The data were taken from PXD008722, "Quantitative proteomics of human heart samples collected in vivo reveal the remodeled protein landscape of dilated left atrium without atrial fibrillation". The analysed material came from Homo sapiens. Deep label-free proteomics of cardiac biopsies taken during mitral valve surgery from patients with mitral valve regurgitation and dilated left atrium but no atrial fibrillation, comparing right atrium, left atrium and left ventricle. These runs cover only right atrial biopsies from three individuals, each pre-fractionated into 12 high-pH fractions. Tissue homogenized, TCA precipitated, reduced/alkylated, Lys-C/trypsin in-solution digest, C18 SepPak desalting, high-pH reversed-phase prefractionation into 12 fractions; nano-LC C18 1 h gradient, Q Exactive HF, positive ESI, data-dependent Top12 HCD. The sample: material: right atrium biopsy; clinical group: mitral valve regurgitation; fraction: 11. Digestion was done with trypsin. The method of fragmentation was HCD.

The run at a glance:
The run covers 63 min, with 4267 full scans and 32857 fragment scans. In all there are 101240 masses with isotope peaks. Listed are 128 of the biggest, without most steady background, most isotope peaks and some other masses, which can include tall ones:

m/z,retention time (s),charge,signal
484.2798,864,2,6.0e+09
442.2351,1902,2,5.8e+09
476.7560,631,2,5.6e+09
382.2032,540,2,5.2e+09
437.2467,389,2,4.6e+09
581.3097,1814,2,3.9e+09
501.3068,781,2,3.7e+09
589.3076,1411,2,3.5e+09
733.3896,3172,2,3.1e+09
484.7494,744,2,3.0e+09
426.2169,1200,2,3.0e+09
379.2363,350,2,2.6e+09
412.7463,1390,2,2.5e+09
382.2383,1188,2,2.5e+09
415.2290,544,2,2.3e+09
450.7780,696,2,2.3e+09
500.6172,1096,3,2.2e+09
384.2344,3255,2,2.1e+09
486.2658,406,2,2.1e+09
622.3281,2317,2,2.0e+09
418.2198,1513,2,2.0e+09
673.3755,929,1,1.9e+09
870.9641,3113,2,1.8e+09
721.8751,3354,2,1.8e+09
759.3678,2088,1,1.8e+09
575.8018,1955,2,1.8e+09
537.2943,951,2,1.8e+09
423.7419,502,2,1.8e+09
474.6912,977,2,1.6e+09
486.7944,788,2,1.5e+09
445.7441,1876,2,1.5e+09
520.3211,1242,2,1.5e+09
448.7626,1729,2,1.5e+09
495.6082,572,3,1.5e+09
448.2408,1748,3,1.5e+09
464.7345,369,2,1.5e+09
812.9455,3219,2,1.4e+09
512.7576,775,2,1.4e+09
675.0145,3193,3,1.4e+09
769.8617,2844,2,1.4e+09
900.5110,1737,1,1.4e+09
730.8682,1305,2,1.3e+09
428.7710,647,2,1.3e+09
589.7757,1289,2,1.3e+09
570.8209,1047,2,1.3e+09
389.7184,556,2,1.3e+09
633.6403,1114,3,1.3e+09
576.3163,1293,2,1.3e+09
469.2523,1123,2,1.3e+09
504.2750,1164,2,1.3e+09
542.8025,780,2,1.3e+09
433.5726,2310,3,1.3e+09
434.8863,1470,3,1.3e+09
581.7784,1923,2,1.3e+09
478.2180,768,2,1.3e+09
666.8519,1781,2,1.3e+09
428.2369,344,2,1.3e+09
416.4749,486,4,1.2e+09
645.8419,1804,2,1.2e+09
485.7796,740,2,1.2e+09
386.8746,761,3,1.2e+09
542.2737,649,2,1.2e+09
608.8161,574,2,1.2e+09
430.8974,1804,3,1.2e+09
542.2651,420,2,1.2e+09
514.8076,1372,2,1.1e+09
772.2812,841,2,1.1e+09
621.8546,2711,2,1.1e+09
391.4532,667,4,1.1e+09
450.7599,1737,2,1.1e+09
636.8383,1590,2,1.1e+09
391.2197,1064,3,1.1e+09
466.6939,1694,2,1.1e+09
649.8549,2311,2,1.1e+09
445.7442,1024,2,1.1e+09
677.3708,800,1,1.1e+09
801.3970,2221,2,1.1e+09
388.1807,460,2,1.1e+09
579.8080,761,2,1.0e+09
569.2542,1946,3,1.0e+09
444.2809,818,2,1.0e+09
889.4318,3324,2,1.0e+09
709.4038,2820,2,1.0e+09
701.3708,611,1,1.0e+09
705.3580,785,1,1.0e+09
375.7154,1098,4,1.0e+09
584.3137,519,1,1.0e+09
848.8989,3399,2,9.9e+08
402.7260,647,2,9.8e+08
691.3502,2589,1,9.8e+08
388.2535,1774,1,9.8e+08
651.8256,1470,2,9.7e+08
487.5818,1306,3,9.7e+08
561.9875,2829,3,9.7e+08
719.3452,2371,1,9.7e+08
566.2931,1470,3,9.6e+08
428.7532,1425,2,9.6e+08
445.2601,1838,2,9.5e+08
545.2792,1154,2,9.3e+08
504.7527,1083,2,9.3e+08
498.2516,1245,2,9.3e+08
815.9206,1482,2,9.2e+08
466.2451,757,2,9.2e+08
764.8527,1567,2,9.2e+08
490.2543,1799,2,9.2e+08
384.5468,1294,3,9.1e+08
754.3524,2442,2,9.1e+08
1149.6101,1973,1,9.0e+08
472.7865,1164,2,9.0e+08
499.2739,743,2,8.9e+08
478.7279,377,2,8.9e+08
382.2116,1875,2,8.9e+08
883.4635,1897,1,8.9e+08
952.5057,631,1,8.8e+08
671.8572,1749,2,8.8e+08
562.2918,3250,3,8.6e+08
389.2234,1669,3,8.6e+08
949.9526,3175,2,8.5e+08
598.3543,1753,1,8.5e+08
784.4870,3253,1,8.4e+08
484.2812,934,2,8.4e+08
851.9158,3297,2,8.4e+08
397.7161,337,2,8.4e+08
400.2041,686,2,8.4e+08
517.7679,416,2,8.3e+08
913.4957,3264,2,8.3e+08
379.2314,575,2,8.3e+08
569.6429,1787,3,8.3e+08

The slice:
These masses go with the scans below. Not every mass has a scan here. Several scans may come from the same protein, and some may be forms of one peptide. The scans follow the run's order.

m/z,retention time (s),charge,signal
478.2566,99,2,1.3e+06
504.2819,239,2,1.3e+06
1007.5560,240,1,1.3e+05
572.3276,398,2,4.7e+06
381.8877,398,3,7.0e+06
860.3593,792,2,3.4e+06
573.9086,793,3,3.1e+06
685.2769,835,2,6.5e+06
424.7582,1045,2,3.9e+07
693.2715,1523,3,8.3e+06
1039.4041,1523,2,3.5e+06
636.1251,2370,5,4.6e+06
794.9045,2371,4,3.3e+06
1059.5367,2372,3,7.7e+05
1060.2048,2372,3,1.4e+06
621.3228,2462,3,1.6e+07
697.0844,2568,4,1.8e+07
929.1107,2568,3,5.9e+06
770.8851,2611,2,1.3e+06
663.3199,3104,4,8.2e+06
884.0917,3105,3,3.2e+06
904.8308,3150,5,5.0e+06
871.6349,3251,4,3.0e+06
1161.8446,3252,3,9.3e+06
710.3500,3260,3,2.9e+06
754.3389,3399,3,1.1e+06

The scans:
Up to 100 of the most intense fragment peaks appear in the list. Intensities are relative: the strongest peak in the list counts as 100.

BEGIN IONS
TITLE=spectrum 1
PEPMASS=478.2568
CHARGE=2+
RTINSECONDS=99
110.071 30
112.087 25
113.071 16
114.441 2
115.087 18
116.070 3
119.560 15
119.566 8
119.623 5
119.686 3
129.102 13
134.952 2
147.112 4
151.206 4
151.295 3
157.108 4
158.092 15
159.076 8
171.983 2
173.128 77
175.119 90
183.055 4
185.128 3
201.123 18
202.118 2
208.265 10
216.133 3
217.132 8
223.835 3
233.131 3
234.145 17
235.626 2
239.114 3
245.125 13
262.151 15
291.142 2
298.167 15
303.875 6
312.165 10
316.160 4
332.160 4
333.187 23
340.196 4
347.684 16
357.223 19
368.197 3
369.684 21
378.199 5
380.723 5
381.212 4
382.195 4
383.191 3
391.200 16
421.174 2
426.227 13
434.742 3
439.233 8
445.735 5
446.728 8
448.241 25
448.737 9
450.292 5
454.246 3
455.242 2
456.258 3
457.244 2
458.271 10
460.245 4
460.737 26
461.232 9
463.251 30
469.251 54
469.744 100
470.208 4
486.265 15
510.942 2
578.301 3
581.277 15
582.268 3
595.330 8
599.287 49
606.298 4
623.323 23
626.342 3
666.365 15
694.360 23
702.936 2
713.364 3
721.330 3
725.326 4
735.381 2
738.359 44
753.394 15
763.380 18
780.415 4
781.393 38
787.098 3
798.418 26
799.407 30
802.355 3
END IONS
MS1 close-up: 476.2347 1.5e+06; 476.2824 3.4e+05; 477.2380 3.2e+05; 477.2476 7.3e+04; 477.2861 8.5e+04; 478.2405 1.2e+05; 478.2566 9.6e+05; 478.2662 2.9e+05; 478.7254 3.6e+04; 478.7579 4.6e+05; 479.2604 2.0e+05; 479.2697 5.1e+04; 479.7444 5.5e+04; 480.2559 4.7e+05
Hits: {"SLREHASR": "near certain"}
Protein: Serologically defined colon cancer antigen 8 (SDCCAG8, Q86SQ7)
Assignments: 110.07 = H immonium, 112.09 = R-NH3 immonium, 157.11 = y1-H2O+, 158.09 = y1-NH3+, 159.08 = internal AS, 173.13 = a2+, 175.12 = y1+, 201.12 = b2+, 235.63 = y4++, 245.13 = y2-NH3+, 262.15 = y2+, 291.14 = y5-H2O++, 312.17 = b5++, 316.16 = y3-NH3+, 333.19 = y3+, 340.20 = b3-NH3+, 347.68 = b6++, 357.22 = b3+, 369.68 = y6-NH3++, 378.20 = y6++, 382.20 = b7-H2O++, 391.20 = b7++, 426.23 = y7-NH3++, 434.74 = y7++, 458.27 = a4+, 469.25 = precursor-H2O++, 469.74 = precursor-NH3++, 486.27 = b4+, 581.28 = y5-H2O+, 595.33 = a5+, 599.29 = y5+, 606.30 = b5-NH3+, 623.32 = b5+, 666.37 = a6+, 694.36 = b6+, 738.36 = y6-NH3+, 753.39 = a7+, 763.38 = b7-H2O+, 781.39 = b7+

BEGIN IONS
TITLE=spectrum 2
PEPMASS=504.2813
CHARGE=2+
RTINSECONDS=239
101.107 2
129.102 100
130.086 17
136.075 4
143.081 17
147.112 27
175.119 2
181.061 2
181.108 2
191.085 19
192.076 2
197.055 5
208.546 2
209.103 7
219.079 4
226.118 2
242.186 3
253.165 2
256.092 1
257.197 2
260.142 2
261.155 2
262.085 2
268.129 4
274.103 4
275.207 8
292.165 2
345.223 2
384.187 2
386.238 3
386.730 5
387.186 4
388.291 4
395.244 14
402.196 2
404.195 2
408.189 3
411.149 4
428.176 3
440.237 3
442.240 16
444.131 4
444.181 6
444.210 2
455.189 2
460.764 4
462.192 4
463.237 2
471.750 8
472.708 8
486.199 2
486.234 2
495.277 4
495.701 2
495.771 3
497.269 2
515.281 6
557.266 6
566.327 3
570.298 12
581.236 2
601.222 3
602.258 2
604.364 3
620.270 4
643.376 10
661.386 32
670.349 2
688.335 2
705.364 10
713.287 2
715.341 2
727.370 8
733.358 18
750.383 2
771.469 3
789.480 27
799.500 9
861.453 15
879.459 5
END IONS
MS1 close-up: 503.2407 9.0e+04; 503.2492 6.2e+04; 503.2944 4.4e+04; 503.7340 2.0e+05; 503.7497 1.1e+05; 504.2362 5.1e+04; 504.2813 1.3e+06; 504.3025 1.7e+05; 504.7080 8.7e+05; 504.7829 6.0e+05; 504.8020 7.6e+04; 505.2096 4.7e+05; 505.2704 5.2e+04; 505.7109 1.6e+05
Hits: {"SMKGSELKK": "near certain"}
Protein: Intermembrane lipid transfer protein VPS13C (VPS13C, Q709C8)
Assignments: 101.11 = K immonium, 129.10 = y1-H2O+, 130.09 = y1-NH3+, 147.11 = y1+, 191.09 = a2+, 219.08 = b2+, 242.19 = internal LK, 256.09 = internal GSE-H2O, 257.20 = y2-H2O+, 260.14 = internal MK, 274.10 = internal GSE, 275.21 = y2+, 386.24 = y7-H2O++, 386.73 = y7-NH3++, 387.19 = internal GSEL, 388.29 = y3+, 395.24 = y7++, 402.20 = internal KGSE, 404.20 = b4+, 460.76 = y8++, 495.28 = precursor-H2O++, 495.77 = precursor-NH3++, 602.26 = b6-H2O+, 604.36 = y5+, 620.27 = b6+, 643.38 = y6-H2O+, 661.39 = y6+, 715.34 = b7-H2O+, 733.36 = b7+, 771.47 = y7-H2O+, 789.48 = y7+, 861.45 = b8+

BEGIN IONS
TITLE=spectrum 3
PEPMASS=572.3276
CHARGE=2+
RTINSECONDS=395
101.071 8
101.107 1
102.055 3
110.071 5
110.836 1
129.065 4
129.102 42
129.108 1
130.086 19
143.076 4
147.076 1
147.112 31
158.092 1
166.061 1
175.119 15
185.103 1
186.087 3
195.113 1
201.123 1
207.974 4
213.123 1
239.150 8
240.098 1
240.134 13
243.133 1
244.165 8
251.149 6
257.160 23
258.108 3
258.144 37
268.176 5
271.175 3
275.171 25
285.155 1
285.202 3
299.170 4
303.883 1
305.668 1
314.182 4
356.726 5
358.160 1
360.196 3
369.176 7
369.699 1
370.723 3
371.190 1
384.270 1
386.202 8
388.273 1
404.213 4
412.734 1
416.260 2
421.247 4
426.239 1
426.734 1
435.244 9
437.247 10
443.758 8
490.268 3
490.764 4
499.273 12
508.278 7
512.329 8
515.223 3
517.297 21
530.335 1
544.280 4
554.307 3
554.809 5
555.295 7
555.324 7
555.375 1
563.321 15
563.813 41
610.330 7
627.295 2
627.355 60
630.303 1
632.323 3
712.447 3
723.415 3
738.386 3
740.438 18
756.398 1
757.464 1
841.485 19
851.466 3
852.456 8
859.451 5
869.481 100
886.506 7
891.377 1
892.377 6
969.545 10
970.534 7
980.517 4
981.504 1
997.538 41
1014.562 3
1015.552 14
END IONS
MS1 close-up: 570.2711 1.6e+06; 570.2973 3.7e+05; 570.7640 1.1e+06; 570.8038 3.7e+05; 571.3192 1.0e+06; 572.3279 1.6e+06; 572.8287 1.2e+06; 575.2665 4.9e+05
Hits: {"KRVQDLEQK": "near certain"}
Protein: Signal transducer and activator of transcription 3 (STAT3, P40763)
Assignments: 101.07 = Q immonium, 101.11 = a1+, 102.06 = E immonium, 129.10 = y1-H2O+, 130.09 = y1-NH3+, 147.11 = y1+, 240.10 = internal EQ-H2O, 243.13 = internal LE, 257.16 = y2-H2O+, 258.11 = internal EQ, 258.14 = y2-NH3+, 268.18 = b2-NH3+, 275.17 = y2+, 285.20 = b2+, 305.67 = b5-NH3++, 314.18 = b5++, 358.16 = internal DLE, 370.72 = b6++, 371.19 = internal LEQ, 384.27 = b3+, 386.20 = y3-H2O+, 404.21 = y3+, 426.24 = b7-H2O++, 426.73 = b7-NH3++, 435.24 = b7++, 490.27 = b8-H2O++, 490.76 = b8-NH3++, 499.27 = b8++, 508.28 = y8++, 512.33 = b4+, 517.30 = y4+, 563.32 = precursor-H2O++, 563.81 = precursor-NH3++, 610.33 = b5-NH3+, 627.36 = b5+, 632.32 = y5+, 712.45 = a6+, 723.42 = b6-NH3+, 740.44 = b6+, 841.49 = a7+, 851.47 = b7-H2O+, 852.46 = b7-NH3+, 859.45 = y7+, 869.48 = b7+, 969.55 = a8+, 980.52 = b8-NH3+, 997.54 = b8+, 1015.55 = y8+

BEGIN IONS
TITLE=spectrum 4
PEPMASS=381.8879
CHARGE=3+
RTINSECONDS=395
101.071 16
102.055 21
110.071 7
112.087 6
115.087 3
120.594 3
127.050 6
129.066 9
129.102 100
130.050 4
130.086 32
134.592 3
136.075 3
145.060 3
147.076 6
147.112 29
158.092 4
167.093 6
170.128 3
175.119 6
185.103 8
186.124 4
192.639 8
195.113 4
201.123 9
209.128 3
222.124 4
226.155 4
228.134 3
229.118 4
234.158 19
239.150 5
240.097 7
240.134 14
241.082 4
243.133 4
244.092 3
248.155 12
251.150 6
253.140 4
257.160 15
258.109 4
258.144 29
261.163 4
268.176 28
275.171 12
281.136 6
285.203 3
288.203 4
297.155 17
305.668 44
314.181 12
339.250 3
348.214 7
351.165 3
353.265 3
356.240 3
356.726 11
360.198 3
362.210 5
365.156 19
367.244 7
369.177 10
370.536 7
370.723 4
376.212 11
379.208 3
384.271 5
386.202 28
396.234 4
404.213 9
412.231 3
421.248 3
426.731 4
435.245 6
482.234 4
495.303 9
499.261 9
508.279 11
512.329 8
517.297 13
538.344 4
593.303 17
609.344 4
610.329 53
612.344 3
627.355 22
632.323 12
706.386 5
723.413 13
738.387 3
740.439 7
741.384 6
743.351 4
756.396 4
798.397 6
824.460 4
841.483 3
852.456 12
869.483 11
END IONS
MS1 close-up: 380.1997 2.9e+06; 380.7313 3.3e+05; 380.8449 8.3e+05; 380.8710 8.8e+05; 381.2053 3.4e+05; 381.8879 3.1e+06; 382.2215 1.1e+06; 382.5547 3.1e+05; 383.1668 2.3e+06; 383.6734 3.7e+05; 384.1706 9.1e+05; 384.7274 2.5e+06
Same neutral mass as scan 3, in a different charge state and at about the same time. Shared peaks include scan 3's b7+, b7++, y1+, y2+, y3+, y4+, y5+ and y8++.
Hits: {"KRVQDLEQK": "near certain"}
Protein: Signal transducer and activator of transcription 3 (STAT3, P40763)
Assignments: 101.07 = Q immonium, 102.06 = E immonium, 112.09 = R-NH3 immonium, 129.10 = y1-H2O+, 130.09 = y1-NH3+, 134.59 = b2-NH3++, 147.11 = y1+, 192.64 = b3++, 201.12 = internal DL-CO, 228.13 = internal VQ, 229.12 = internal DL, 240.10 = internal EQ-H2O, 243.13 = internal LE, 244.09 = internal QD, 248.16 = b4-NH3++, 257.16 = y2-H2O+, 258.11 = internal EQ, 258.14 = y2-NH3+, 268.18 = b2-NH3+, 275.17 = y2+, 285.20 = b2+, 305.67 = b5-NH3++, 314.18 = b5++, 362.21 = b6-NH3++, 367.24 = b3-NH3+, 370.72 = b6++, 376.21 = precursor-NH3+++, 384.27 = b3+, 386.20 = y3-H2O+, 404.21 = y3+, 426.73 = b7-NH3++, 435.25 = b7++, 495.30 = b4-NH3+, 499.26 = internal RVQD, 508.28 = y8++, 512.33 = b4+, 517.30 = y4+, 609.34 = b5-H2O+, 610.33 = b5-NH3+, 627.36 = b5+, 632.32 = y5+, 723.41 = b6-NH3+, 740.44 = b6+, 743.35 = y6-NH3+, 841.48 = a7+, 852.46 = b7-NH3+, 869.48 = b7+

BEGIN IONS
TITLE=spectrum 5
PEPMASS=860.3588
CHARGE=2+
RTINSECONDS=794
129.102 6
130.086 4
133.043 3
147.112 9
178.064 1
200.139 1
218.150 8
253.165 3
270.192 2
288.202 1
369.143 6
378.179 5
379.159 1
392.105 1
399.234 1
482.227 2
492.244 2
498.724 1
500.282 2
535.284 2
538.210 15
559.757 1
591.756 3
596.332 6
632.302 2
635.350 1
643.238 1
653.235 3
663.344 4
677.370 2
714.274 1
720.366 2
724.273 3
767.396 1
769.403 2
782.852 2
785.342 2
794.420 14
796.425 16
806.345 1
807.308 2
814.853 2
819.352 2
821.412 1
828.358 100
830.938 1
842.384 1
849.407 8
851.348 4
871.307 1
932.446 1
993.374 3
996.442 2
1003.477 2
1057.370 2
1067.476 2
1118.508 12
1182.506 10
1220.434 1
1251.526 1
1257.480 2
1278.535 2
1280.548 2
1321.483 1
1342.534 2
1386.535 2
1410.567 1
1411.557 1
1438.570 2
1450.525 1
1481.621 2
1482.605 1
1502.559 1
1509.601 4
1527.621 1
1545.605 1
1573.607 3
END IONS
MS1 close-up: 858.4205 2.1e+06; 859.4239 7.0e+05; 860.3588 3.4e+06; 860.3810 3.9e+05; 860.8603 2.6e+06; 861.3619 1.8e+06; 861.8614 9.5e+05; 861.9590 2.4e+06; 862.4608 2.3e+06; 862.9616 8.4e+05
Hits: {"LRETYGEM(ox)ADC(cam)C(cam)AK": "near certain"}
Protein: Albumin (ALB, P02768)
Assignments: 129.10 = y1-H2O+, 130.09 = y1-NH3+, 133.04 = C(cam) immonium, 147.11 = y1+, 200.14 = y2-H2O+, 218.15 = y2+, 253.17 = b2-NH3+, 270.19 = b2+, 378.18 = y3+, 392.11 = internal C(cam)C(cam)A, 399.23 = b3+, 498.72 = b8++, 500.28 = b4+, 538.21 = y4+, 591.76 = b10++, 635.35 = a5+, 653.24 = y5+, 663.34 = b5+, 720.37 = b6+, 724.27 = y6+, 807.31 = y7-CH4SO+, 821.41 = a7+, 828.36 = precursor-CH4SO++, 849.41 = b7+, 851.35 = precursor-H2O++, 871.31 = y7+, 932.45 = b8-CH4SO+, 993.37 = y9-CH4SO+, 996.44 = b8+, 1003.48 = b9-CH4SO+, 1057.37 = y9+, 1067.48 = b9+, 1118.51 = b10-CH4SO+, 1182.51 = b10+, 1220.43 = y10+, 1257.48 = y11-CH4SO+, 1278.54 = b11-CH4SO+, 1321.48 = y11+, 1342.53 = b11+, 1386.54 = y12-CH4SO+, 1438.57 = b12-CH4SO+, 1450.53 = y12+, 1502.56 = b12+, 1509.60 = b13-CH4SO+, 1545.61 = a13+, 1573.61 = b13+

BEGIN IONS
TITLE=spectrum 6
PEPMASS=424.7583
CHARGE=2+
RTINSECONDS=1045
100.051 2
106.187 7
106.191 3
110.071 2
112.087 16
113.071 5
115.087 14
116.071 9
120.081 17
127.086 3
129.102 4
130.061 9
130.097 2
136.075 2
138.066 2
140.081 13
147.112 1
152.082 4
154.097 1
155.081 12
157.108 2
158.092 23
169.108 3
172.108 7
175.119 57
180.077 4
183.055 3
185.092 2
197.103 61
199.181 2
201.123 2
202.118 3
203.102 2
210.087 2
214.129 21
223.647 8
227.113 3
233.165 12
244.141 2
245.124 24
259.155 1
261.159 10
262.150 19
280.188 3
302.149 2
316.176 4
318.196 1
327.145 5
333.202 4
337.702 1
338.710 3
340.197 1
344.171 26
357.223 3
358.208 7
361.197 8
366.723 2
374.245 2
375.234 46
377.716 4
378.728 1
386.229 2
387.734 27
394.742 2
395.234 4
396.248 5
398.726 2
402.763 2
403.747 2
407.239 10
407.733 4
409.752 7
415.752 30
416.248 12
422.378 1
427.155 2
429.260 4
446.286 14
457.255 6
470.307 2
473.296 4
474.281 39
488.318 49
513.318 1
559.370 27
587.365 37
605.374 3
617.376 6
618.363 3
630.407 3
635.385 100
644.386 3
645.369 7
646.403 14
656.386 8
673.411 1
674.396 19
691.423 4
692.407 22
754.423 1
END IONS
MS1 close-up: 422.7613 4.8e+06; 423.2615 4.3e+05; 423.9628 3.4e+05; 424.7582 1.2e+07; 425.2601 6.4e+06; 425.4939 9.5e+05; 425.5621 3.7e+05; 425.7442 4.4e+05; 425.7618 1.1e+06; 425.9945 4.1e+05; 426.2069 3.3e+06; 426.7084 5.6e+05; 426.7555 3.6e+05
Hits: {"GRFIISR": "near certain"}
Protein: Probable non-functional immunoglobulin heavy variable 3-35 (IGHV3-35, A0A0C4DH35)
Assignments: 112.09 = R-NH3 immonium, 120.08 = F immonium, 157.11 = y1-H2O+, 158.09 = y1-NH3+, 175.12 = y1+, 197.10 = b2-NH3+, 201.12 = internal IS, 214.13 = b2+, 233.17 = internal FI-CO, 244.14 = y2-H2O+, 245.12 = y2-NH3+, 261.16 = internal FI, 262.15 = y2+, 318.20 = y5++, 333.20 = a3+, 337.70 = b6++, 344.17 = b3-NH3+, 357.22 = y3-H2O+, 358.21 = y3-NH3+, 361.20 = b3+, 374.25 = internal FII, 375.23 = y3+, 387.73 = y6-NH3++, 396.25 = y6++, 415.75 = precursor-H2O++, 416.25 = precursor-NH3++, 446.29 = a4+, 457.26 = b4-NH3+, 470.31 = y4-H2O+, 474.28 = b4+, 488.32 = y4+, 559.37 = a5+, 587.37 = b5+, 617.38 = y5-H2O+, 618.36 = y5-NH3+, 635.39 = y5+, 646.40 = a6+, 656.39 = b6-H2O+, 674.40 = b6+

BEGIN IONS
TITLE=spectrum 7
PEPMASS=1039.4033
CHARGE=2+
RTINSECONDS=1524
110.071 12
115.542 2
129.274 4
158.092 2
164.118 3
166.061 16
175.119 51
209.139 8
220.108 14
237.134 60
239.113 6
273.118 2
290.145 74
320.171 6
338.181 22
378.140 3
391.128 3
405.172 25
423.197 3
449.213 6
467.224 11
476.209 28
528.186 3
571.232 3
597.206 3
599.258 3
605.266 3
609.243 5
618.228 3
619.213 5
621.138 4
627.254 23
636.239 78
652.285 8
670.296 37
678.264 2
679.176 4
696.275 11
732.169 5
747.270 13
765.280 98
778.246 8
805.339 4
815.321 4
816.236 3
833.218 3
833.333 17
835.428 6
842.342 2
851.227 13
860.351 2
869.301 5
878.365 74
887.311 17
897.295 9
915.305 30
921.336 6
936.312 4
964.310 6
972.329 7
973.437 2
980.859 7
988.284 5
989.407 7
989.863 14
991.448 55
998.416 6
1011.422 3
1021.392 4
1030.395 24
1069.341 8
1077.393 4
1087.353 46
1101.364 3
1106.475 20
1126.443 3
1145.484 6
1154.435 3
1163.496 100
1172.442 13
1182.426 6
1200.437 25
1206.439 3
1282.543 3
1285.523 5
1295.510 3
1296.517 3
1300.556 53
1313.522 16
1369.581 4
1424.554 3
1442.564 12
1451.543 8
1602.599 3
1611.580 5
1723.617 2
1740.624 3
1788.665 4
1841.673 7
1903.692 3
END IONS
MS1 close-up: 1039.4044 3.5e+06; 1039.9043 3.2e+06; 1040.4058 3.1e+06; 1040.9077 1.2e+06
Hits: {"VHTEC(cam)C(triox)HGDLLEC(cam)ADDR": "very likely"}
Protein: Albumin (ALB, P02768)
Assignments: 110.07 = H immonium, 158.09 = y1-NH3+, 175.12 = y1+, 209.14 = a2+, 237.13 = b2+, 239.11 = internal HT, 273.12 = y2-NH3+, 290.15 = y2+, 320.17 = b3-H2O+, 338.18 = b3+, 391.13 = internal TEC(cam), 405.17 = y3+, 423.20 = internal HGDL, 449.21 = b4-H2O+, 467.22 = b4+, 476.21 = y4+, 528.19 = internal HTEC(cam), 599.26 = a5+, 609.24 = b5-H2O+, 618.23 = y5-H2O+, 619.21 = y5-NH3+, 627.25 = b5+, 636.24 = y5+, 747.27 = y6-H2O+, 765.28 = y6+, 778.25 = b6+, 860.35 = y7-H2O+, 878.37 = y7+, 887.31 = a7+, 897.30 = b7-H2O+, 915.31 = b7+, 921.34 = y15++, 972.33 = b8+, 973.44 = y8-H2O+, 980.86 = y16-H2O++, 989.86 = y16++, 991.45 = y8+, 1030.40 = precursor-H2O++, 1069.34 = b9-H2O+, 1087.35 = b9+, 1106.48 = y9+, 1145.48 = y10-H2O+, 1163.50 = y10+, 1172.44 = a10+, 1182.43 = b10-H2O+, 1200.44 = b10+, 1282.54 = y11-H2O+, 1285.52 = a11+, 1295.51 = b11-H2O+, 1296.52 = b11-H2O+ isotope, 1300.56 = y11+, 1313.52 = b11+, 1424.55 = b12-H2O+, 1442.56 = b12+, 1451.54 = y12+, 1602.60 = b13+, 1611.58 = y13+, 1740.62 = y14+, 1788.67 = b15+, 1841.67 = y15+, 1903.69 = b16+

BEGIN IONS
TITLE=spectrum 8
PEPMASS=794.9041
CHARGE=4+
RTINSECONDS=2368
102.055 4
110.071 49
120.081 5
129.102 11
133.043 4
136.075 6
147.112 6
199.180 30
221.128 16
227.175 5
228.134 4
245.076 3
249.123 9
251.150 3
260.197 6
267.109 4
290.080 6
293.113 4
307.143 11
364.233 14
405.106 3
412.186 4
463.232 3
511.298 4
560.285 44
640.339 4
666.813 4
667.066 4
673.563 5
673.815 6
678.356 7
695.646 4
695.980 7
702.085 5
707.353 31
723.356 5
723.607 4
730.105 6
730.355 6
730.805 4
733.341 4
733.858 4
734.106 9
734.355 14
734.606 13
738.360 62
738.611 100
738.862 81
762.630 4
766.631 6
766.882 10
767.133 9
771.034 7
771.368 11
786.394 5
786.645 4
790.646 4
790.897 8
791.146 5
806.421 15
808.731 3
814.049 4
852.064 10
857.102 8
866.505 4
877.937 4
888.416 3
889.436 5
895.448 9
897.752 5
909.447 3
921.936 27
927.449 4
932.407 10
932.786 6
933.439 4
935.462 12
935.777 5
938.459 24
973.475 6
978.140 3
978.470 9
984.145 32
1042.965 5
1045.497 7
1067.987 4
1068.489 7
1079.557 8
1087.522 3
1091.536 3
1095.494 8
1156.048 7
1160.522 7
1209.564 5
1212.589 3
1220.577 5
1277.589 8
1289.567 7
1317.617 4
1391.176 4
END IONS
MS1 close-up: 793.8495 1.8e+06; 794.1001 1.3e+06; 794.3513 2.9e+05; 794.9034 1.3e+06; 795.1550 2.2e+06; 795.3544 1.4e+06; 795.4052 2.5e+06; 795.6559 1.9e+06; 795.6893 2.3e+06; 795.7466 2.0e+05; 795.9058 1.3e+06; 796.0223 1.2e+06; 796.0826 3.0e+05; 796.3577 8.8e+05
Hits: {"LIHEDGIIRPYDRQESEGSDLLENHIK": "near certain"}
Protein: Intermembrane lipid transfer protein VPS13C (VPS13C, Q709C8)
Assignments: 102.06 = E immonium, 110.07 = H immonium, 129.10 = y1-H2O+, 136.08 = Y immonium, 147.11 = y1+, 199.18 = a2+, 227.18 = b2+, 260.20 = y2+, 364.23 = b3+, 511.30 = y4+, 640.34 = y5+, 738.36 = y25++++, 738.61 = y25++++ isotope, 738.86 = y25++++ 2nd isotope, 766.63 = y26++++, 766.88 = y26++++ isotope, 767.13 = y26++++ 2nd isotope, 771.03 = b20+++, 771.37 = b20+++ isotope, 790.65 = precursor-NH3++++, 790.90 = precursor-NH3++++ isotope, 791.15 = precursor-NH3++++ 2nd isotope, 808.73 = b21+++, 857.10 = y22+++, 866.51 = y7+, 877.94 = y15++, 889.44 = b23+++, 895.45 = y23+++, 927.45 = b24+++, 938.46 = y24+++, 984.15 = y25+++, 1156.05 = b20++, 1212.59 = b21++

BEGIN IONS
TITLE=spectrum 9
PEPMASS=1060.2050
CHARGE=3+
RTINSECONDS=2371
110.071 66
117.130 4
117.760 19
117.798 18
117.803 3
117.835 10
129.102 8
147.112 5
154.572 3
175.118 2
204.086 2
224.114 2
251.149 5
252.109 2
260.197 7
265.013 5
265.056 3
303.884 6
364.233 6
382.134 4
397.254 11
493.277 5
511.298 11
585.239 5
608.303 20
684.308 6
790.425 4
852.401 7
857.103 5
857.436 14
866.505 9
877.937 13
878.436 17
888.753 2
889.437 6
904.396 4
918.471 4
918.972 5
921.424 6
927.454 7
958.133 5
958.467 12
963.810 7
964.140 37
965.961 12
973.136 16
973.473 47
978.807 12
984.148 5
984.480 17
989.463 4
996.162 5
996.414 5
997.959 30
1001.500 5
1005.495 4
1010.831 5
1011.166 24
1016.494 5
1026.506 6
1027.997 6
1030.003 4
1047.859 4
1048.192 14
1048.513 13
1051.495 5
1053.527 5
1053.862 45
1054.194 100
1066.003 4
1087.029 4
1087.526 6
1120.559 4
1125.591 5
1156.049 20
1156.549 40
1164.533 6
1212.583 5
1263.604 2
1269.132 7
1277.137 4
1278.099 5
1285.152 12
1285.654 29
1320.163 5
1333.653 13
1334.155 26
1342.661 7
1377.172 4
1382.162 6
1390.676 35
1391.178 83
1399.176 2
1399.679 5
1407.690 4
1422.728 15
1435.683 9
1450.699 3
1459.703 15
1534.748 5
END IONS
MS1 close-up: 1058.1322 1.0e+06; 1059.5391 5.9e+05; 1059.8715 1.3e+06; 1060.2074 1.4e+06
Hits: {"LIHEDGIIRPYDRQESEGSDLLENHIK selected as M+2": "near certain"}
Protein: Intermembrane lipid transfer protein VPS13C (VPS13C, Q709C8)
Assignments: 110.07 = H immonium, 129.10 = y1-H2O+, 147.11 = y1+, 260.20 = y2+, 364.23 = b3+, 382.13 = internal HED, 397.25 = y3+, 493.28 = b4+, 511.30 = y4+, 608.30 = b5+, 866.51 = y7+, 877.94 = y15++, 878.44 = y15++ isotope, 918.47 = b15++, 918.97 = b15++ isotope, 984.15 = y25+++, 984.48 = y25+++ isotope, 1026.51 = b17++, 1053.53 = precursor-H2O+++, 1053.86 = precursor-NH3+++, 1054.19 = precursor-NH3+++ isotope, 1125.59 = y10+, 1156.05 = b20++, 1156.55 = b20++ isotope, 1212.58 = b21++, 1269.13 = b22++, 1285.15 = y22++, 1285.65 = y22++ isotope, 1333.65 = b23++, 1334.16 = y23-NH3++, 1342.66 = y23++, 1382.16 = b24-NH3++, 1390.68 = b24++, 1391.18 = b24++ isotope, 1422.73 = b12+, 1450.70 = b25-NH3++

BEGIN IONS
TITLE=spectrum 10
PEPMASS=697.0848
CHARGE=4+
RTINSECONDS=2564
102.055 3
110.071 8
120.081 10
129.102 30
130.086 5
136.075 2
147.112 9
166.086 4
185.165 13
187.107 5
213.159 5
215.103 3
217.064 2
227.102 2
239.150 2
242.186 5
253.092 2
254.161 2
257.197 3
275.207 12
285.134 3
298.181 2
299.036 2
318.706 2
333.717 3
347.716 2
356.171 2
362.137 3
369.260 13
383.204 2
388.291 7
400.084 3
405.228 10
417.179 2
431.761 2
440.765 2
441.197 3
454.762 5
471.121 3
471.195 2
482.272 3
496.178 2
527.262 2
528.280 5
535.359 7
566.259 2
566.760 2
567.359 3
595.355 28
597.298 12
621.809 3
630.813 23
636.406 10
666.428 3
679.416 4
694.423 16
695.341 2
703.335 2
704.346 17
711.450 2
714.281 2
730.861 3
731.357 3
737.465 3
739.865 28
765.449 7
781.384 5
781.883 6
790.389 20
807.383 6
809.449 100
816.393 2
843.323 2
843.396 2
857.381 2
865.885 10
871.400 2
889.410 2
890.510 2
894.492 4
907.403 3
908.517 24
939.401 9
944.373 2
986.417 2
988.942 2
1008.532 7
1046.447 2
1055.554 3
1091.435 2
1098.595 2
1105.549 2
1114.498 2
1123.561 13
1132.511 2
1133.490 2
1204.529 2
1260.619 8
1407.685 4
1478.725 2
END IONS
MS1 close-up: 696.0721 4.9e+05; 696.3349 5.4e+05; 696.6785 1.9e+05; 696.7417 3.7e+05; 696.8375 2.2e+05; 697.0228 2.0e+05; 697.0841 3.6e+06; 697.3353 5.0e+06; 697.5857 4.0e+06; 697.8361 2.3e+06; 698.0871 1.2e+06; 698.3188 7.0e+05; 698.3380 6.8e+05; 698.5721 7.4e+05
Hits: {"LVRPEVDVM(ox)C(triox)TAFHDNEETFLKK": "very likely"}
Protein: Albumin (ALB, P02768)
Assignments: 102.06 = E immonium, 110.07 = H immonium, 120.08 = F immonium, 129.10 = y1-H2O+, 130.09 = y1-NH3+, 147.11 = y1+, 185.17 = a2+, 187.11 = internal VD-CO, 213.16 = b2+, 215.10 = internal VD, 227.10 = internal PE, 242.19 = internal LK, 253.09 = internal HD, 254.16 = internal RP, 257.20 = y2-H2O+, 275.21 = y2+, 285.13 = internal FH, 298.18 = b5++, 299.04 = internal M(ox)C(triox), 318.71 = y5++, 347.72 = b6++, 356.17 = internal AFH, 362.14 = internal DVM(ox), 369.26 = b3+, 383.20 = internal RPE, 388.29 = y3+, 400.08 = internal M(ox)C(triox)T, 405.23 = b7++, 441.20 = internal PEVD, 454.76 = b8++, 471.12 = internal M(ox)C(triox)TA, 471.20 = internal AFHD, 482.27 = internal VRPE, 496.18 = internal HDNE, 527.26 = y13+++, 528.28 = b9++, 535.36 = y4+, 567.36 = a5+, 595.36 = b5+, 621.81 = y10-H2O++, 630.81 = y10++, 636.41 = y5+, 666.43 = a6+, 694.42 = b6+, 695.34 = y11-H2O++, 704.35 = y11++, 730.86 = y12-H2O++, 731.36 = y12-NH3++, 739.87 = y12++, 765.45 = y6+, 781.38 = y13-H2O++, 781.88 = y13-NH3++, 790.39 = y13++, 809.45 = b7+, 857.38 = y14-NH3++, 865.89 = y14++, 890.51 = b8-H2O+, 894.49 = y7+, 907.40 = y15-CH4SO++, 908.52 = b8+, 939.40 = y15++, 988.94 = y16++, 1008.53 = y8+, 1046.45 = y17++, 1055.55 = b9+, 1105.55 = y9-H2O+, 1123.56 = y9+, 1260.62 = y10+, 1407.69 = y11+, 1478.73 = y12+

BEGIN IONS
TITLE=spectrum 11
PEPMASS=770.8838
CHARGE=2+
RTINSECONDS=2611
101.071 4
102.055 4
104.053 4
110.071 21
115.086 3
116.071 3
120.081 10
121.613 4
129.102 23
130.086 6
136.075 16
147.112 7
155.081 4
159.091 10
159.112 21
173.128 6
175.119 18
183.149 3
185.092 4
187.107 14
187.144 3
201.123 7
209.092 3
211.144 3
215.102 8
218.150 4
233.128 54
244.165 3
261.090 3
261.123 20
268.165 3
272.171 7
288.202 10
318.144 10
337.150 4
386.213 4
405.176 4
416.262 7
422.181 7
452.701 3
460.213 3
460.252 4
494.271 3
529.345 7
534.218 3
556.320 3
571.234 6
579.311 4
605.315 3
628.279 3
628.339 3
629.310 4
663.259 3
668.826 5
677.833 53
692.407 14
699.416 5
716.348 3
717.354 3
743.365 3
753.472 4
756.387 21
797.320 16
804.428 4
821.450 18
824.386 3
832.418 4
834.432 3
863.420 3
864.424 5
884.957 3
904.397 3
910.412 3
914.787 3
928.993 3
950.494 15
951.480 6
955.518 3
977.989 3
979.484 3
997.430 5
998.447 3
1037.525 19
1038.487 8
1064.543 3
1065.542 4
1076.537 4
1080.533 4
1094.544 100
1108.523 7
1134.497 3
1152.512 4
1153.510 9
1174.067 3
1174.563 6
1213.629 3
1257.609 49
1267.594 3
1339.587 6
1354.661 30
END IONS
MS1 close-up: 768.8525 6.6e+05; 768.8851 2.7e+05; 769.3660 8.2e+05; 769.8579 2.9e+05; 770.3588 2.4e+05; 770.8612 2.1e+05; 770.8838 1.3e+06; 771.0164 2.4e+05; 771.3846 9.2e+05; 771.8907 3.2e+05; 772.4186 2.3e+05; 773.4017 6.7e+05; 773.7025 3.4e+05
Hits: {"SVPYGSEEYLQLR": "near certain"}
Protein: AarF domain-containing protein kinase 1 (ADCK1, Q86TW2)
Assignments: 101.07 = Q immonium, 102.06 = E immonium, 136.08 = Y immonium, 159.11 = a2+, 175.12 = y1+, 187.11 = b2+, 233.13 = internal PY-CO, 261.12 = internal PY, 288.20 = y2+, 318.14 = internal PYG, 405.18 = internal PYGS, 416.26 = y3+, 529.35 = y4+, 534.22 = internal PYGSE, 629.31 = y10++, 663.26 = internal PYGSEE, 668.83 = y11-H2O++, 677.83 = y11++, 692.41 = y5+, 804.43 = y6-NH3+, 821.45 = y6+, 950.49 = y7+, 1037.53 = y8+, 1076.54 = y9-H2O+, 1094.54 = y9+, 1257.61 = y10+, 1354.66 = y11+

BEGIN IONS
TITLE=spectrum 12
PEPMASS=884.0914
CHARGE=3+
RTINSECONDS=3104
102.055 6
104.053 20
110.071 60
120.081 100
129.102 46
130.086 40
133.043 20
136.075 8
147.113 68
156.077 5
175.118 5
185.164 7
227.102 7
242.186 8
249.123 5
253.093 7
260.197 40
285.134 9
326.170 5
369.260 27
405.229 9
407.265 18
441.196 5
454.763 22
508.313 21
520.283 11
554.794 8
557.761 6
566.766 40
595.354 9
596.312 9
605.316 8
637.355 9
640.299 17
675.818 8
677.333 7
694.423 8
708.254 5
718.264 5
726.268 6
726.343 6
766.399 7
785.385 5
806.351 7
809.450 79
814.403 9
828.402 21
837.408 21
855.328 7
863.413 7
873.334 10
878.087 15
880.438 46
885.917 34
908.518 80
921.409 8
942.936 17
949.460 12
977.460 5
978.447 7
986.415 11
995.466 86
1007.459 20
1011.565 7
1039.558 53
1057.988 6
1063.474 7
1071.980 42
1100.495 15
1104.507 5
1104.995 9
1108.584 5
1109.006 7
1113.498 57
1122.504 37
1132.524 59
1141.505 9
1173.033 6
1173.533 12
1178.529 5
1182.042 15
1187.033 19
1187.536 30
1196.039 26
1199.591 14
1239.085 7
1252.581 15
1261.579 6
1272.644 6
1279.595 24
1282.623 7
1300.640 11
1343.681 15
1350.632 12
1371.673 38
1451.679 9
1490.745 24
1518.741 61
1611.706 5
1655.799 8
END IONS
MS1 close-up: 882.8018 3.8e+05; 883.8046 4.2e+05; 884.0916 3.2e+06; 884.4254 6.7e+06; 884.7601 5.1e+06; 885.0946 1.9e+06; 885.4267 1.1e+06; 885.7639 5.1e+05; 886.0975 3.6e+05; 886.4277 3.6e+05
Relative to scan 10, this peptide measures about 135.06 Da lighter. The peaks in common include scan 10's b3+, b5+, b6+, b7+, b7++, b8+, b8++ and y1+. Moved by the same mass, divided by the ion's charge: that scan's y16++ to 921.41 (y15++ here).
Hits: {"LVRPEVDVMC(cam)TAFHDNEETFLK": "near certain"}
Protein: Albumin (ALB, P02768)
Assignments: 102.06 = E immonium, 104.05 = M immonium, 110.07 = H immonium, 120.08 = F immonium, 129.10 = y1-H2O+, 130.09 = y1-NH3+, 133.04 = C(cam) immonium, 147.11 = y1+, 185.16 = a2+, 227.10 = internal PE, 242.19 = y2-H2O+, 249.12 = internal TF, 253.09 = internal HD, 260.20 = y2+, 285.13 = internal FH, 326.17 = internal PEV, 369.26 = b3+, 405.23 = b7++, 407.27 = y3+, 441.20 = internal PEVD, 454.76 = b8++, 508.31 = y4+, 520.28 = b9++, 557.76 = y9-H2O++, 566.77 = y9++, 595.35 = b5+, 637.36 = y5+, 640.30 = y10++, 675.82 = y11++, 677.33 = b12-H2O++, 694.42 = b6+, 726.34 = y12++, 766.40 = y6+, 806.35 = y13++, 809.45 = b7+, 828.40 = b14++, 863.41 = y7-NH3+, 878.09 = precursor-H2O+++, 880.44 = y7+, 885.92 = b15++, 908.52 = b8+, 921.41 = y15++, 942.94 = b16++, 977.46 = y8-H2O+, 978.45 = y8-NH3+, 995.47 = y8+, 1007.46 = b17++, 1011.57 = a9+, 1039.56 = b9+, 1063.47 = b18-NH3++, 1071.98 = b18++, 1113.50 = b19-H2O++, 1122.50 = b19++, 1132.52 = y9+, 1141.51 = y19++, 1187.03 = b20-H2O++, 1187.54 = b20-NH3++, 1196.04 = b20++, 1199.59 = b10+, 1252.58 = b21++, 1261.58 = y10-H2O+, 1272.64 = a11+, 1279.60 = y10+, 1282.62 = b11-H2O+, 1300.64 = b11+, 1343.68 = a12+, 1350.63 = y11+, 1371.67 = b12+, 1451.68 = y12+, 1490.75 = a13+, 1518.74 = b13+, 1611.71 = y13+, 1655.80 = b14+

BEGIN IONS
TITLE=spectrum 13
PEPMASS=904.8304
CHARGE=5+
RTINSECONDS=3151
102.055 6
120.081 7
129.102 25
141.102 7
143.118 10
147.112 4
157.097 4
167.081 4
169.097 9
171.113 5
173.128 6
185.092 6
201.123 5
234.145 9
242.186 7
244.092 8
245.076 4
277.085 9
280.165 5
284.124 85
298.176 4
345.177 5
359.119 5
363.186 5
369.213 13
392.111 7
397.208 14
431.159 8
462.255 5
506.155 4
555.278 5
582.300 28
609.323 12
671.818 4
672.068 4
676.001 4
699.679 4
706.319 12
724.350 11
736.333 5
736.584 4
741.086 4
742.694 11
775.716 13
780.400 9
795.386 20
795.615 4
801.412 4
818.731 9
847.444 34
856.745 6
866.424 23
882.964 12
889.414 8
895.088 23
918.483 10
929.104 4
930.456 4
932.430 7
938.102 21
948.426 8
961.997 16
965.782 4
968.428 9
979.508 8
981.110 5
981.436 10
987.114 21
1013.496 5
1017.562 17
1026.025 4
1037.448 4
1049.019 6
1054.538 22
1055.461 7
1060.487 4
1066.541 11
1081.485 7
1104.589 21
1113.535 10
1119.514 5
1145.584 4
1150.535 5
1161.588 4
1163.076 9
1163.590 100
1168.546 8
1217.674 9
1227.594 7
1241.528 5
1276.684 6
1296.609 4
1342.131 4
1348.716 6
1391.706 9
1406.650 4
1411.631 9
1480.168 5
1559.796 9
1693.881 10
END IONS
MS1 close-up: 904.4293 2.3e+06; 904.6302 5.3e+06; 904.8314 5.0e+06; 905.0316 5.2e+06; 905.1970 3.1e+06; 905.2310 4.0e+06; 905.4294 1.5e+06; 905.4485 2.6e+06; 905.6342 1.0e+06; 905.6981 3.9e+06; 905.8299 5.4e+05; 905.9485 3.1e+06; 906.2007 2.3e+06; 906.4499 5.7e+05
Hits: {"LKEC(cam)C(cam)EKPLLEKSHC(cam)IAEVENDEM(ox)PADLPSLAADFVESK selected as M+2": "near certain"}
Protein: Albumin (ALB, P02768)
Assignments: 102.06 = E immonium, 120.08 = F immonium, 129.10 = y1-H2O+, 141.10 = internal PA-CO, 147.11 = y1+, 157.10 = internal PS-CO, 167.08 = internal PS-H2O, 169.10 = internal PA, 173.13 = internal SL-CO, 185.09 = internal PS, 201.12 = internal SL, 234.15 = y2+, 242.19 = b2+, 244.09 = internal EN, 245.08 = internal DE, 277.09 = internal EM(ox), 280.17 = internal LPS-H2O, 284.12 = internal PAD, 298.18 = internal LPS, 345.18 = y3-H2O+, 359.12 = internal END, 363.19 = y3+, 369.21 = internal PSLA, 392.11 = internal DEM(ox), 397.21 = internal PADL, 431.16 = internal M(ox)PAD, 462.26 = y4+, 506.16 = internal NDEM(ox), 555.28 = internal PSLAAD, 582.30 = y11++, 609.32 = y5+, 676.00 = b16+++, 699.68 = b17+++, 724.35 = y6+, 742.69 = b18+++, 775.72 = b19+++, 780.40 = y15++, 795.39 = y7+, 818.73 = b20+++, 856.75 = b21+++, 866.42 = y8+, 895.09 = b22+++, 938.10 = b23+++, 948.43 = b7+, 979.51 = y9+, 987.11 = b24+++, 1013.50 = b16++, 1049.02 = b17++, 1066.54 = y10+, 1081.49 = b27+++, 1113.54 = b18++, 1145.58 = y11-H2O+, 1163.08 = b19++, 1163.59 = y11+, 1227.59 = b20++, 1276.68 = y12+, 1342.13 = b22++, 1391.71 = y13+, 1406.65 = b23++, 1480.17 = b24++, 1559.80 = y15+

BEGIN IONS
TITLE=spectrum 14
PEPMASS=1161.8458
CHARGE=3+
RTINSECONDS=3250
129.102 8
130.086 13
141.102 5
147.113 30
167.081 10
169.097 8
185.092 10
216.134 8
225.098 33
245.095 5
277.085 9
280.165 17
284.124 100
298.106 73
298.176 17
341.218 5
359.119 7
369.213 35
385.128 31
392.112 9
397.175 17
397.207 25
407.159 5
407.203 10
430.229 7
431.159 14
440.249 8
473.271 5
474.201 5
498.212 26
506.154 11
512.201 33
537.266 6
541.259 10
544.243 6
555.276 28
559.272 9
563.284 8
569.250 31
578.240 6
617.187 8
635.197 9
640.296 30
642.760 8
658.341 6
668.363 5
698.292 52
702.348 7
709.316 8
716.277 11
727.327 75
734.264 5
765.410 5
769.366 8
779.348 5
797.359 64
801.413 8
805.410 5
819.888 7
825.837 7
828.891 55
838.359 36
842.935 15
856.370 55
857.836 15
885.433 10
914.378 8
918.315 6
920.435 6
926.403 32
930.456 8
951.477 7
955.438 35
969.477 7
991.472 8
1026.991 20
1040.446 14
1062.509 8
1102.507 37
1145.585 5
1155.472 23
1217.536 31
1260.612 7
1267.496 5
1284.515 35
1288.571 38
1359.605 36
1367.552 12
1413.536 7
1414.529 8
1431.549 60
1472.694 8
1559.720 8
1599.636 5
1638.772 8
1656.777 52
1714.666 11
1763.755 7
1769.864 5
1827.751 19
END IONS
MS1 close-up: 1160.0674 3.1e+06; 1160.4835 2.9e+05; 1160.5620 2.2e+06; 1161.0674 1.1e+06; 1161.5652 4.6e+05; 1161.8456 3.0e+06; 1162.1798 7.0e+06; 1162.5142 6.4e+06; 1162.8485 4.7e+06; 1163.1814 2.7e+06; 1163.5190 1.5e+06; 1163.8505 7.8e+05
Hits: {"SHC(cam)IAEVENDEM(ox)PADLPSLAADFVESKDVC(triox)K": "very likely"}
Protein: Albumin (ALB, P02768)
Assignments: 129.10 = y1-H2O+, 130.09 = y1-NH3+, 141.10 = internal PA-CO, 147.11 = y1+, 167.08 = internal PS-H2O, 169.10 = internal PA, 185.09 = internal PS, 216.13 = internal SK, 225.10 = b2+, 245.10 = internal M(ox)P, 277.09 = internal EM(ox), 280.17 = internal LPS-H2O, 284.12 = internal PAD, 298.11 = y2+, 298.18 = internal LPS, 359.12 = internal END, 369.21 = internal PSLA, 385.13 = b3+, 392.11 = internal DEM(ox), 397.18 = y3+, 397.21 = internal PADL, 430.23 = internal SKDV, 431.16 = internal M(ox)PAD, 440.25 = internal PSLAA, 474.20 = internal C(cam)IAE, 498.21 = b4+, 506.15 = internal NDEM(ox), 512.20 = y4+, 555.28 = internal PSLAAD, 569.25 = b5+, 578.24 = b10++, 640.30 = y5+, 642.76 = b11++, 698.29 = b6+, 709.32 = y6-H2O+, 716.28 = b12++, 727.33 = y6+, 769.37 = a7+, 779.35 = b7-H2O+, 797.36 = b7+, 819.89 = y15-H2O++, 828.89 = y15++, 838.36 = y7-H2O+, 856.37 = y7+, 857.84 = b15++, 885.43 = y16++, 914.38 = b16++, 926.40 = b8+, 955.44 = y8+, 1026.99 = y19++, 1040.45 = b9+, 1102.51 = y9+, 1155.47 = b10+, 1217.54 = y10+, 1267.50 = b11-NH3+, 1284.52 = b11+, 1288.57 = y11+, 1359.61 = y12+, 1367.55 = b12-CH4SO+, 1413.54 = b12-H2O+, 1414.53 = b12-NH3+, 1431.55 = b12+, 1472.69 = y13+, 1559.72 = y14+, 1599.64 = b14+, 1638.77 = y15-H2O+, 1656.78 = y15+, 1714.67 = b15+, 1763.76 = b16-CH4SO+, 1769.86 = y16+, 1827.75 = b16+

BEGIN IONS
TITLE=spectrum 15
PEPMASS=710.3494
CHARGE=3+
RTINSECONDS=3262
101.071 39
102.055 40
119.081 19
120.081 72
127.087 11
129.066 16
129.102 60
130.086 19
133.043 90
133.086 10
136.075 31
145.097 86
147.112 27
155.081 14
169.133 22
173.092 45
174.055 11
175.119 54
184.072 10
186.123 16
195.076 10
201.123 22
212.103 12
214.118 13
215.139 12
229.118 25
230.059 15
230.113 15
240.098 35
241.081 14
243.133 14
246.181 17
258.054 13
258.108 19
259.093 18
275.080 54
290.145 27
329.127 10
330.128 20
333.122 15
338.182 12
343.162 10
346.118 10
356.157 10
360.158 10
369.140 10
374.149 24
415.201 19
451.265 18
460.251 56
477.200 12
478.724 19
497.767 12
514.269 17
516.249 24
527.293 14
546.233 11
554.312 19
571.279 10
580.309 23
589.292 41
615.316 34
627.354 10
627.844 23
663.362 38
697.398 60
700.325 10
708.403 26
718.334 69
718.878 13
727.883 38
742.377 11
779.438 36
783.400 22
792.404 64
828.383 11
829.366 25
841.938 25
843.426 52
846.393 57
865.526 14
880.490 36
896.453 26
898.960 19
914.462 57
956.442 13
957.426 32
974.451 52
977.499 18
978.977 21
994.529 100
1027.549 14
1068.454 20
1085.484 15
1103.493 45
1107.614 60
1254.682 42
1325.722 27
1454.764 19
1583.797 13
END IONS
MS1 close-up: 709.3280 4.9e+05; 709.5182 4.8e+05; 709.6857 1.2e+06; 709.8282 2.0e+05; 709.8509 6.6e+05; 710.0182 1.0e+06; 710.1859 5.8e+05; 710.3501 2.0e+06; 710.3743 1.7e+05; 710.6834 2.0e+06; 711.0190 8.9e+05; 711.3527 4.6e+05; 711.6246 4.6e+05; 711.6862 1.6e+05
Hits: {"TAC(cam)NVEEAFINTAKEIYR": "near certain"}
Protein: Ras-related protein Rab-2B (RAB2B, Q8WUD1)
Assignments: 102.06 = E immonium, 120.08 = F immonium, 133.04 = C(cam) immonium, 136.08 = Y immonium, 145.10 = a2+, 155.08 = b2-H2O+, 173.09 = b2+, 175.12 = y1+, 330.13 = internal EEA, 333.12 = b3+, 338.18 = y2+, 343.16 = internal NVE, 346.12 = internal AC(cam)N, 374.15 = internal C(cam)NV, 451.27 = y3+, 477.20 = internal EEAF, 497.77 = y8++, 546.23 = b5+, 554.31 = y9++, 580.31 = y4+, 627.84 = y10++, 663.36 = y11++, 708.40 = y5+, 718.88 = y12-H2O++, 727.88 = y12++, 779.44 = y6+, 783.40 = y13-H2O++, 792.40 = y13++, 841.94 = y14++, 880.49 = y7+, 898.96 = y15++, 977.50 = y8-NH3+, 978.98 = y16++, 994.53 = y8+, 1107.61 = y9+, 1254.68 = y10+, 1325.72 = y11+, 1454.76 = y12+, 1583.80 = y13+

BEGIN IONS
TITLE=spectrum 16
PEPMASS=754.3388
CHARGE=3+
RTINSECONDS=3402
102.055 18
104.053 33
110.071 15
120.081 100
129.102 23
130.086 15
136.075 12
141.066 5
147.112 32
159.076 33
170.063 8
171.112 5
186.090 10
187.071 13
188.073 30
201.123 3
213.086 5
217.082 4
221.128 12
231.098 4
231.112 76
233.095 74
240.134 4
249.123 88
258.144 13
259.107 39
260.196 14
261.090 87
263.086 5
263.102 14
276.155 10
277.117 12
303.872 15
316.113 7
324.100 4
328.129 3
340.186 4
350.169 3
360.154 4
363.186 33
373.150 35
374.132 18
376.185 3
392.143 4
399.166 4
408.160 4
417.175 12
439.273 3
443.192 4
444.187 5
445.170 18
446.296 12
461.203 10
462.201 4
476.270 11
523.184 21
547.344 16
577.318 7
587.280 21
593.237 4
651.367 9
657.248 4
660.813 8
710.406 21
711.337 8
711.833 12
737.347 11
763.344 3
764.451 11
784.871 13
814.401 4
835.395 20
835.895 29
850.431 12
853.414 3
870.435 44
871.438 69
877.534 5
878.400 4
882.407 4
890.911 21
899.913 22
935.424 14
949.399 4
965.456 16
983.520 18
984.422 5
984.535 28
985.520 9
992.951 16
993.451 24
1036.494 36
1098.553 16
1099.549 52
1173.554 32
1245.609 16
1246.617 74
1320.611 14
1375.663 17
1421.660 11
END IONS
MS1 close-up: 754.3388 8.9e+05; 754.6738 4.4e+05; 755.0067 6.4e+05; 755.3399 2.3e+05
Hits: {"EFN(deam)AETFTFHADIC(cam)TLSEK": "near certain"}
Protein: Albumin (ALB, P02768)
Assignments: 102.06 = a1+, 110.07 = H immonium, 120.08 = F immonium, 129.10 = y1-H2O+, 130.09 = y1-NH3+, 147.11 = y1+, 159.08 = internal N(deam)A-CO, 187.07 = internal N(deam)A, 201.12 = internal LS, 213.09 = internal ET-H2O, 217.08 = internal SE, 231.10 = internal ET, 249.12 = a2+, 258.14 = y2-H2O+, 259.11 = b2-H2O+, 263.10 = internal FN(deam), 276.16 = y2+, 277.12 = b2+, 316.11 = internal N(deam)AE, 350.17 = internal TFT, 363.19 = y3+, 374.13 = b3-H2O+, 392.14 = b3+, 445.17 = b4-H2O+, 462.20 = internal C(cam)TLS, 476.27 = y4+, 577.32 = y5+, 587.28 = y10++, 660.81 = y11++, 711.34 = y12++, 711.83 = y12++ isotope, 737.35 = y6+, 784.87 = y13++, 835.40 = y14++, 835.90 = y14++ isotope, 850.43 = y7+, 890.91 = y15-H2O++, 899.91 = y15++, 965.46 = y8+, 984.42 = b17-H2O++, 992.95 = y17++, 993.45 = y17++ isotope, 1036.49 = y9+, 1173.55 = y10+, 1320.61 = y11+, 1421.66 = y12+

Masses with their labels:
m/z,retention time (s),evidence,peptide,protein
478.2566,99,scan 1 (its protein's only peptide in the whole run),SLREHASR,SDCCAG8 (rests on one peptide)
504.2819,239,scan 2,SMKGSELKK,VPS13C
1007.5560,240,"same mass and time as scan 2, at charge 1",SMKGSELKK,VPS13C
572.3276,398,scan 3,KRVQDLEQK,STAT3
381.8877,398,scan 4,KRVQDLEQK,STAT3
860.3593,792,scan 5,LRETYGEM(ox)ADC(cam)C(cam)AK,ALB
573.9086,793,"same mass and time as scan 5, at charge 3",LRETYGEM(ox)ADC(cam)C(cam)AK,ALB
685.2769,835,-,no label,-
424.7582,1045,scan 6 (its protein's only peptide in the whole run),GRFIISR,IGHV3-35 (rests on one peptide)
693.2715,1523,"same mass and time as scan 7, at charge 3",VHTEC(cam)C(triox)HGDLLEC(cam)ADDR,ALB
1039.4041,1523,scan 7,VHTEC(cam)C(triox)HGDLLEC(cam)ADDR,ALB
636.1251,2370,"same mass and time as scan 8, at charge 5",LIHEDGIIRPYDRQESEGSDLLENHIK,VPS13C
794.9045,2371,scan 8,LIHEDGIIRPYDRQESEGSDLLENHIK,VPS13C
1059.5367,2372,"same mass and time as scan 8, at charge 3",LIHEDGIIRPYDRQESEGSDLLENHIK,VPS13C
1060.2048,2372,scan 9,LIHEDGIIRPYDRQESEGSDLLENHIK selected as M+2,VPS13C
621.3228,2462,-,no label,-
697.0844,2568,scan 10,LVRPEVDVM(ox)C(triox)TAFHDNEETFLKK,ALB
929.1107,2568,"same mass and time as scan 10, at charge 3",LVRPEVDVM(ox)C(triox)TAFHDNEETFLKK,ALB
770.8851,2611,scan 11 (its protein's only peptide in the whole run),SVPYGSEEYLQLR,ADCK1 (rests on one peptide)
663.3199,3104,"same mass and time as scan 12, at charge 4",LVRPEVDVMC(cam)TAFHDNEETFLK,ALB
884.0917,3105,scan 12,LVRPEVDVMC(cam)TAFHDNEETFLK,ALB
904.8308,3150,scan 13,LKEC(cam)C(cam)EKPLLEKSHC(cam)IAEVENDEM(ox)PADLPSLAADFVESK selected as M+2,ALB
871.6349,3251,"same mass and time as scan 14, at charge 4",SHC(cam)IAEVENDEM(ox)PADLPSLAADFVESKDVC(triox)K,ALB
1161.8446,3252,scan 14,SHC(cam)IAEVENDEM(ox)PADLPSLAADFVESKDVC(triox)K,ALB
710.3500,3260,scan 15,TAC(cam)NVEEAFINTAKEIYR,RAB2B
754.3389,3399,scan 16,EFN(deam)AETFTFHADIC(cam)TLSEK,ALB

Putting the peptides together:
- Scans 2, 8 and 9: 2 peptides of Intermembrane lipid transfer protein VPS13C (VPS13C, Q709C8). These scans cover residues 891-899 and 3599-3625 of its 3753 residues.
- Scans 5, 7, 10, 12, 13, 14 and 16: 7 peptides of Albumin (ALB, P02768). These scans cover residues 104-117, 139-161, 265-281, 299-341 and 525-543 of its 609 residues.